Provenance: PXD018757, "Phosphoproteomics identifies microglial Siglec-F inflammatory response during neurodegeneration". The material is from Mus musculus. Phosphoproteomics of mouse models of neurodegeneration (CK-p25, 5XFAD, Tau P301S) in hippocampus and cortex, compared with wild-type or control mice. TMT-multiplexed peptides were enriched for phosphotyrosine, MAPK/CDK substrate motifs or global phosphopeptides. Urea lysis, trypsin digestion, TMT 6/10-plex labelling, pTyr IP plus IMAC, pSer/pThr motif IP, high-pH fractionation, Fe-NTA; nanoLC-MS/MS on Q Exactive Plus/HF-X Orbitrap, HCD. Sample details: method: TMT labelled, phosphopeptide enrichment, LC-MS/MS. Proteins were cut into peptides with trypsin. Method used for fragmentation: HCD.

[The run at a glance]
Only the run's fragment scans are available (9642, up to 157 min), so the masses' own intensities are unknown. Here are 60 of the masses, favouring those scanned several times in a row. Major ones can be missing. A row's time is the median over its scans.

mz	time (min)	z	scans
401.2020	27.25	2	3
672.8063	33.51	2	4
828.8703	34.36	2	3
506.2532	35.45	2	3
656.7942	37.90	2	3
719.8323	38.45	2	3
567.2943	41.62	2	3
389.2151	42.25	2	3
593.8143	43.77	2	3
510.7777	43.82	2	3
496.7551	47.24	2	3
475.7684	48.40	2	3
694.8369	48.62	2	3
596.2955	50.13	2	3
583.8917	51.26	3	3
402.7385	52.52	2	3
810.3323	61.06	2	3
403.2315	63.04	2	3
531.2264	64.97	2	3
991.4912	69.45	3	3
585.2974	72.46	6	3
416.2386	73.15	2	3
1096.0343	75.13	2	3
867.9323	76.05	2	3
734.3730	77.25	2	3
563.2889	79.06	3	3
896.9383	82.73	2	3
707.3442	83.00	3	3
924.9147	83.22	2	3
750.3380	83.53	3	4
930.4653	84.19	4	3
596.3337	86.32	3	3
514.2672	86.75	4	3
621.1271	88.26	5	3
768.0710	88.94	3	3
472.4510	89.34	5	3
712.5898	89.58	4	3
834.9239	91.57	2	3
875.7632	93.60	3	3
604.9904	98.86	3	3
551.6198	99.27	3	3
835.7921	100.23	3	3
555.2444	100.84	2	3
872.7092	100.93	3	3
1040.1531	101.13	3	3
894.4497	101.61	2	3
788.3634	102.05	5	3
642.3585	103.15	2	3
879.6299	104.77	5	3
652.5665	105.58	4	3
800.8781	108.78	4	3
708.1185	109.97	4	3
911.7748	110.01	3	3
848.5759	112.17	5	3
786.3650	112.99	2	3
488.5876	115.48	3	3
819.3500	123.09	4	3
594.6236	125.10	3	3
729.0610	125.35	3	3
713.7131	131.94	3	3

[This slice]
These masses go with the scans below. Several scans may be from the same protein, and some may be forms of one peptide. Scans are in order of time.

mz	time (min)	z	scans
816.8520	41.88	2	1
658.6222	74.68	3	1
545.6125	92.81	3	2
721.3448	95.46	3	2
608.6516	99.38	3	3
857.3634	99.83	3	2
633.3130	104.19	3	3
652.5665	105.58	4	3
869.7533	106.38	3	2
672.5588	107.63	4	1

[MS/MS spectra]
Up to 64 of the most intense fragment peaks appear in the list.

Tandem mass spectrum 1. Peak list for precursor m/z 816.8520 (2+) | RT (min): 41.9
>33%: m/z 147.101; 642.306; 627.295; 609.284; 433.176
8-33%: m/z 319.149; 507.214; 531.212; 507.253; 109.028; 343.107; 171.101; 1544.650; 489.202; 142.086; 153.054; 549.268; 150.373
Peak annotations: no assignments
Assignment: unknown

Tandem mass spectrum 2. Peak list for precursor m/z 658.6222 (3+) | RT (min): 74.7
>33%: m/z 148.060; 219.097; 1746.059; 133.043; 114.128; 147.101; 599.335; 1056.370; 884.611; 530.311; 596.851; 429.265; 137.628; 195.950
Peak annotations: 148.060 -> y1+ | 219.097 -> y2+ | 429.265 -> b3+ | 530.311 -> b4+ | 133.043 -> Imm-C(cam)
Assignment: (+229.16)-AGATC(+57.02)VSQC(+57.02)DLS(+79.97)PVAE - 55%; alternatively (+229.16)-AGATC(+57.02)VS(+79.97)QC(+57.02)DLSPVAE - 35%
Localization is not certain.
Protein: Cytoplasmic tRNA 2-thiolation protein 1 (Ctu1, Q99J10)

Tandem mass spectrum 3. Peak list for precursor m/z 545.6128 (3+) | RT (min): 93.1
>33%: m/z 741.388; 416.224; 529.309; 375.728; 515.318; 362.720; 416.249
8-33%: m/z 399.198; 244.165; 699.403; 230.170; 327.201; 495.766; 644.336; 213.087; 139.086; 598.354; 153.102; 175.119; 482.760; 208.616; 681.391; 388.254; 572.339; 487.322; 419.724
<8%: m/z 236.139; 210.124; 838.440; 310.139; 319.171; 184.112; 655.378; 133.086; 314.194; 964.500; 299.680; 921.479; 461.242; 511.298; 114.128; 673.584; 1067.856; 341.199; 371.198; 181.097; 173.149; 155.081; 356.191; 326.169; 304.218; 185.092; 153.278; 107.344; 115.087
Peak annotations: 175.119 -> y1+ | 319.171 -> y3+ | 416.224 -> y4+ | 208.616 -> y4++ | 529.309 -> y5+ | 644.336 -> y6+ | 741.388 -> y7+ | 371.198 -> y7++ | 838.440 -> y8+ | 419.724 -> y8++ | 416.249 -> b1+ | 515.318 -> b2+ | 399.198 -> y4-NH3+ | 511.298 -> y5-H2O+ | 921.479 -> y9-H3PO4+ | 461.242 -> y9-H3PO4++ | 598.354 -> b3-H2O+ | 699.403 -> b4-H3PO4+ | 388.254 -> a1+ | 487.322 -> a2+ | 155.081 -> int PG | 185.092 -> int PD-CO | 213.087 -> int PD | 310.139 -> int PPD | 326.169 -> int PDI | 230.170 -> cleaved tag
Assignment: (+229.16)-WVTT(+79.97)PPDIPGSR - 80%; alternatively (+229.16)-WVT(+79.97)TPPDIPGSR - 20%
Localization is not certain.
Protein: Mitochondrial outer membrane protein SLC25A46 (Slc25a46, Q9CQS4)

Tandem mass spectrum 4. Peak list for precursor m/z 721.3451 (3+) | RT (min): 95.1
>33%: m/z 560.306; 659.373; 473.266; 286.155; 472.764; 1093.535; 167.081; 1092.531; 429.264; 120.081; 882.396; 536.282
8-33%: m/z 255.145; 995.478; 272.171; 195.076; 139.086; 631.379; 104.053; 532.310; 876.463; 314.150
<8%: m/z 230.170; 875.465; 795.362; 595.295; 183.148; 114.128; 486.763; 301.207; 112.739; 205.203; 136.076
Peak annotations: 272.171 -> y2+ | 536.282 -> y4+ | 795.362 -> y7+ | 882.396 -> y8+ | 995.478 -> y9+ | 1092.531 -> y10+ | 595.295 -> y11++ | 301.207 -> b1+ | 429.264 -> b2+ | 560.306 -> b3+ | 659.373 -> b4+ | 255.145 -> y2-NH3+ | 875.465 -> b6-H3PO4+ | 532.310 -> a3+ | 631.379 -> a4+ | 104.053 -> Imm-M | 120.081 -> Imm-F | 136.076 -> Imm-Y | 230.170 -> cleaved tag
Assignment: (+229.16)-AQMVFS(+79.97)PPLSGSDTYPR - 99%
Protein: Serine/threonine-protein kinase PAK 5 (Pak5, Q8C015)

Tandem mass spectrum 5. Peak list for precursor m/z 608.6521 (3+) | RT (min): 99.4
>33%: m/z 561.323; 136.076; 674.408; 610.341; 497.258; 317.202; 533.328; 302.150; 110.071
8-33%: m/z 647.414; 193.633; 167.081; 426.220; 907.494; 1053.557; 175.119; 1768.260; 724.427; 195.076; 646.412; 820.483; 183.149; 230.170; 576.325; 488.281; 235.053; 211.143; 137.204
Peak annotations: 175.119 -> y1+ | 426.220 -> y3+ | 497.258 -> y4+ | 610.341 -> y5+ | 820.483 -> y7+ | 317.202 -> b1+ | 561.323 -> b3+ | 674.408 -> b4+ | 533.328 -> a3+ | 646.412 -> a4+ | 183.149 -> int PI-CO | 211.143 -> int PI | 110.071 -> Imm-H | 136.076 -> Imm-Y | 230.170 -> cleaved tag
Assignment: (+229.16)-SPFIYS(+79.97)PIIAHNR - 55%; alternatively (+229.16)-SPFIY(+79.97)SPIIAHNR - 40%
Localization is not certain.
Protein: Trafficking protein particle complex subunit 9 (Trappc9, Q3U0M1)

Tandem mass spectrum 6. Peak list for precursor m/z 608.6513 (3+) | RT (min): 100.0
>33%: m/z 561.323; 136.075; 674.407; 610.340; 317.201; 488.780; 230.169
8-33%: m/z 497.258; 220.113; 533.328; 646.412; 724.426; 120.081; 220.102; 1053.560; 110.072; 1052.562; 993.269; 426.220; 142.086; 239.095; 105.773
Peak annotations: 426.220 -> y3+ | 497.258 -> y4+ | 610.340 -> y5+ | 317.201 -> b1+ | 561.323 -> b3+ | 674.407 -> b4+ | 1052.562 -> y9-H3PO4+ | 533.328 -> a3+ | 646.412 -> a4+ | 110.072 -> Imm-H | 120.081 -> Imm-F | 136.075 -> Imm-Y | 230.169 -> cleaved tag | 1053.560 -> y9-H3PO4+ isotope
Assignment: (+229.16)-SPFIYS(+79.97)PIIAHNR - 95%
Protein: Trafficking protein particle complex subunit 9 (Trappc9, Q3U0M1)

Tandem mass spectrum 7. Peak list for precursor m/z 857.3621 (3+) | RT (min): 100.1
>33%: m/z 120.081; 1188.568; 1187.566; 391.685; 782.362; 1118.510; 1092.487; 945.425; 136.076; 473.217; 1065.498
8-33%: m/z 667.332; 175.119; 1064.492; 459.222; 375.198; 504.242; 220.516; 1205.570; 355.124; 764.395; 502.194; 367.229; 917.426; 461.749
Peak annotations: 175.119 -> y1+ | 375.198 -> y3+ | 504.242 -> y4+ | 764.395 -> y6+ | 367.229 -> b1+ | 667.332 -> b5+ | 782.362 -> b6+ | 391.685 -> b6++ | 1187.566 -> y10-H3PO4+ | 120.081 -> Imm-F | 136.076 -> Imm-Y | 1188.568 -> y10-H3PO4+ isotope
Assignment: (+229.16)-HGAGDDY(+79.97)FIPS(+79.97)QEFLEAER - 90%
Protein: SPARC-like protein 1 (Sparcl1, P70663)

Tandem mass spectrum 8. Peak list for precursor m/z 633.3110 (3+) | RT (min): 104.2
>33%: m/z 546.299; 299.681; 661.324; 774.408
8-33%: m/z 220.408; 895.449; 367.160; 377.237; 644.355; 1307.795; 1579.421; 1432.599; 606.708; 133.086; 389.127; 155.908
Peak annotations: 546.299 -> y6+ | 661.324 -> y7+ | 774.408 -> y8+ | 377.237 -> b1+ | 644.355 -> b4-H3PO4+ | 367.160 -> int PPGD
Assignment: (+229.16)-FST(+79.97)PPGDLLDGGLSGR - 75%; alternatively (+229.16)-FS(+79.97)TPPGDLLDGGLSGR - 15%
Localization is not certain.
Protein: B-cell lymphoma/leukemia 11B (Bcl11b, Q99PV8)

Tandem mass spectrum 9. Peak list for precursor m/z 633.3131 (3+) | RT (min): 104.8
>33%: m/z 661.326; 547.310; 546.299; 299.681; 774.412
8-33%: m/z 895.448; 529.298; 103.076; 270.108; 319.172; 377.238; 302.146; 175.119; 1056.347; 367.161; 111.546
Peak annotations: 175.119 -> y1+ | 319.172 -> y3+ | 546.299 -> y6+ | 661.326 -> y7+ | 774.412 -> y8+ | 377.238 -> b1+ | 302.146 -> y3-NH3+ | 547.310 -> b3-H3PO4+ | 270.108 -> int PGD | 367.161 -> int PPGD
Assignment: (+229.16)-FST(+79.97)PPGDLLDGGLSGR - 65%; alternatively (+229.16)-FS(+79.97)TPPGDLLDGGLSGR - 25%
Localization is not certain.
Protein: B-cell lymphoma/leukemia 11B (Bcl11b, Q99PV8)

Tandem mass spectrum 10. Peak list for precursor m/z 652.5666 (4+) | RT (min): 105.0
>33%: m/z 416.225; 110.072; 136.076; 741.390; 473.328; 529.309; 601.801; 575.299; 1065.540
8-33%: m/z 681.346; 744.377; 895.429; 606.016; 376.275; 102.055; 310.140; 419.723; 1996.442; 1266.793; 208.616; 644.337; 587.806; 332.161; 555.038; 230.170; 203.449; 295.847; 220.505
Peak annotations: 416.225 -> y4+ | 208.616 -> y4++ | 529.309 -> y5+ | 644.337 -> y6+ | 741.390 -> y7+ | 419.723 -> y8++ | 895.429 -> b7+ | 1065.540 -> b9+ | 601.801 -> b10++ | 744.377 -> b12++ | 310.140 -> int PPD | 102.055 -> Imm-E | 110.072 -> Imm-H | 230.170 -> cleaved tag
Assignment: (+229.16)-SFGSGTELGHWVTT(+79.97)PPDIPGSR - 70%; alternatively (+229.16)-SFGSGTELGHWVT(+79.97)TPPDIPGSR - 20%
Localization is not certain.
Protein: Mitochondrial outer membrane protein SLC25A46 (Slc25a46, Q9CQS4)

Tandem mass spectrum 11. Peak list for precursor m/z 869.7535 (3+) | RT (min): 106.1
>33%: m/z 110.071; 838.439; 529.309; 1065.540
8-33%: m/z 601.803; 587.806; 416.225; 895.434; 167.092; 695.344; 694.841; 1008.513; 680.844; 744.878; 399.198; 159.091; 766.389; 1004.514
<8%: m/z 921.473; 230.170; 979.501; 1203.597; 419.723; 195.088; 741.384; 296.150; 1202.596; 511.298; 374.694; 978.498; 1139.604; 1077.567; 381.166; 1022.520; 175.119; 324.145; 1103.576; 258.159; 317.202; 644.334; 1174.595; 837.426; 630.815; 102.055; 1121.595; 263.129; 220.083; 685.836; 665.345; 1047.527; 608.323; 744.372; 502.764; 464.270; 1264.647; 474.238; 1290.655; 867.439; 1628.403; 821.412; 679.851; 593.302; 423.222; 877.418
Peak annotations: 175.119 -> y1+ | 416.225 -> y4+ | 529.309 -> y5+ | 644.334 -> y6+ | 741.384 -> y7+ | 838.439 -> y8+ | 419.723 -> y8++ | 317.202 -> b1+ | 464.270 -> b2+ | 608.323 -> b4+ | 665.345 -> b5+ | 766.389 -> b6+ | 895.434 -> b7+ | 1008.513 -> b8+ | 1065.540 -> b9+ | 1202.596 -> b10+ | 601.803 -> b10++ | 694.841 -> b11++ | 744.372 -> b12++ | 399.198 -> y4-NH3+ | 511.298 -> y5-H2O+ | 821.412 -> y8-NH3+ | 921.473 -> y9-H3PO4+ | 1022.520 -> y10-H3PO4+ | 1121.595 -> y11-H3PO4+ | 877.418 -> b7-H2O+ | 1047.527 -> b9-H2O+ | 685.836 -> b11-H2O++ | 867.439 -> a7+ | 1174.595 -> a10+ | 167.092 -> int GH-CO | 195.088 -> int GH | 296.150 -> int HW-CO | 324.145 -> int HW | 381.166 -> int GHW | 423.222 -> int PPDI | 102.055 -> Imm-E | 110.071 -> Imm-H | 159.091 -> Imm-W | 230.170 -> cleaved tag | 695.344 -> b11++ isotope | 1203.597 -> b10+ isotope
Assignment: (+229.16)-SFGSGTELGHWVTT(+79.97)PPDIPGSR - 95%
Protein: Mitochondrial outer membrane protein SLC25A46 (Slc25a46, Q9CQS4)

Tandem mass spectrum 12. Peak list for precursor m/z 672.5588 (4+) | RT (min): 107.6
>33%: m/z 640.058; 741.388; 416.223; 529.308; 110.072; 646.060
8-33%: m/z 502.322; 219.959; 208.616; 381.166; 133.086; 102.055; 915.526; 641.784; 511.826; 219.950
Peak annotations: 416.223 -> y4+ | 208.616 -> y4++ | 529.308 -> y5+ | 741.388 -> y7+ | 641.784 -> b10++ | 381.166 -> int GHW | 102.055 -> Imm-E | 110.072 -> Imm-H
Assignment: (+229.16)-SFGS(+79.97)GTELGHWVTT(+79.97)PPDIPGSR - 20%; alternatively (+229.16)-S(+79.97)FGSGTELGHWVTT(+79.97)PPDIPGSR - 15%; alternatively (+229.16)-SFGSGT(+79.97)ELGHWVTT(+79.97)PPDIPGSR - 10%; alternatively (+229.16)-SFGS(+79.97)GTELGHWVT(+79.97)TPPDIPGSR - 5%
Localization is not certain.
Protein: Mitochondrial outer membrane protein SLC25A46 (Slc25a46, Q9CQS4), if the peptide is right

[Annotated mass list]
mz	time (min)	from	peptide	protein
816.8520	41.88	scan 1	no label	-
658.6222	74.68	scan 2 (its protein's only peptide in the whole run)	(+229.16)-AGATC(+57.02)VSQC(+57.02)DLS(+79.97)PVAE (site uncertain)	Ctu1 (rests on one peptide)
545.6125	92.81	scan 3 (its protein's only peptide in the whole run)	(+229.16)-WVTT(+79.97)PPDIPGSR (site uncertain)	Slc25a46 (rests on one peptide)
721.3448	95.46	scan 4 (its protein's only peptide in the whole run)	(+229.16)-AQMVFS(+79.97)PPLSGSDTYPR	Pak5 (rests on one peptide)
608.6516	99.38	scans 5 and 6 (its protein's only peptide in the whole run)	(+229.16)-SPFIYS(+79.97)PIIAHNR	Trappc9 (rests on one peptide)
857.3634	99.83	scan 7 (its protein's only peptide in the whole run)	(+229.16)-HGAGDDY(+79.97)FIPS(+79.97)QEFLEAER	Sparcl1 (rests on one peptide)
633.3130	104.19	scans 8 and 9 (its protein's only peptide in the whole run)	(+229.16)-FST(+79.97)PPGDLLDGGLSGR (site uncertain)	Bcl11b (rests on one peptide)
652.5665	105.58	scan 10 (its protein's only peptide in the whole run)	(+229.16)-SFGSGTELGHWVTT(+79.97)PPDIPGSR (site uncertain)	Slc25a46 (rests on one peptide)
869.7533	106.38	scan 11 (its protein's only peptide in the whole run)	(+229.16)-SFGSGTELGHWVTT(+79.97)PPDIPGSR	Slc25a46 (rests on one peptide)
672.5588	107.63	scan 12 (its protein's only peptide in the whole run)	(+229.16)-SFGS(+79.97)GTELGHWVTT(+79.97)PPDIPGSR (only a guess)	Slc25a46, if the peptide is right (rests on one peptide)

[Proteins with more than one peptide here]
- Scans 3, 10 and 11: 2 peptides of Mitochondrial outer membrane protein SLC25A46 (Slc25a46, Q9CQS4). These scans cover residues 32-53 of its 418 residues. Scan 12 may belong here too.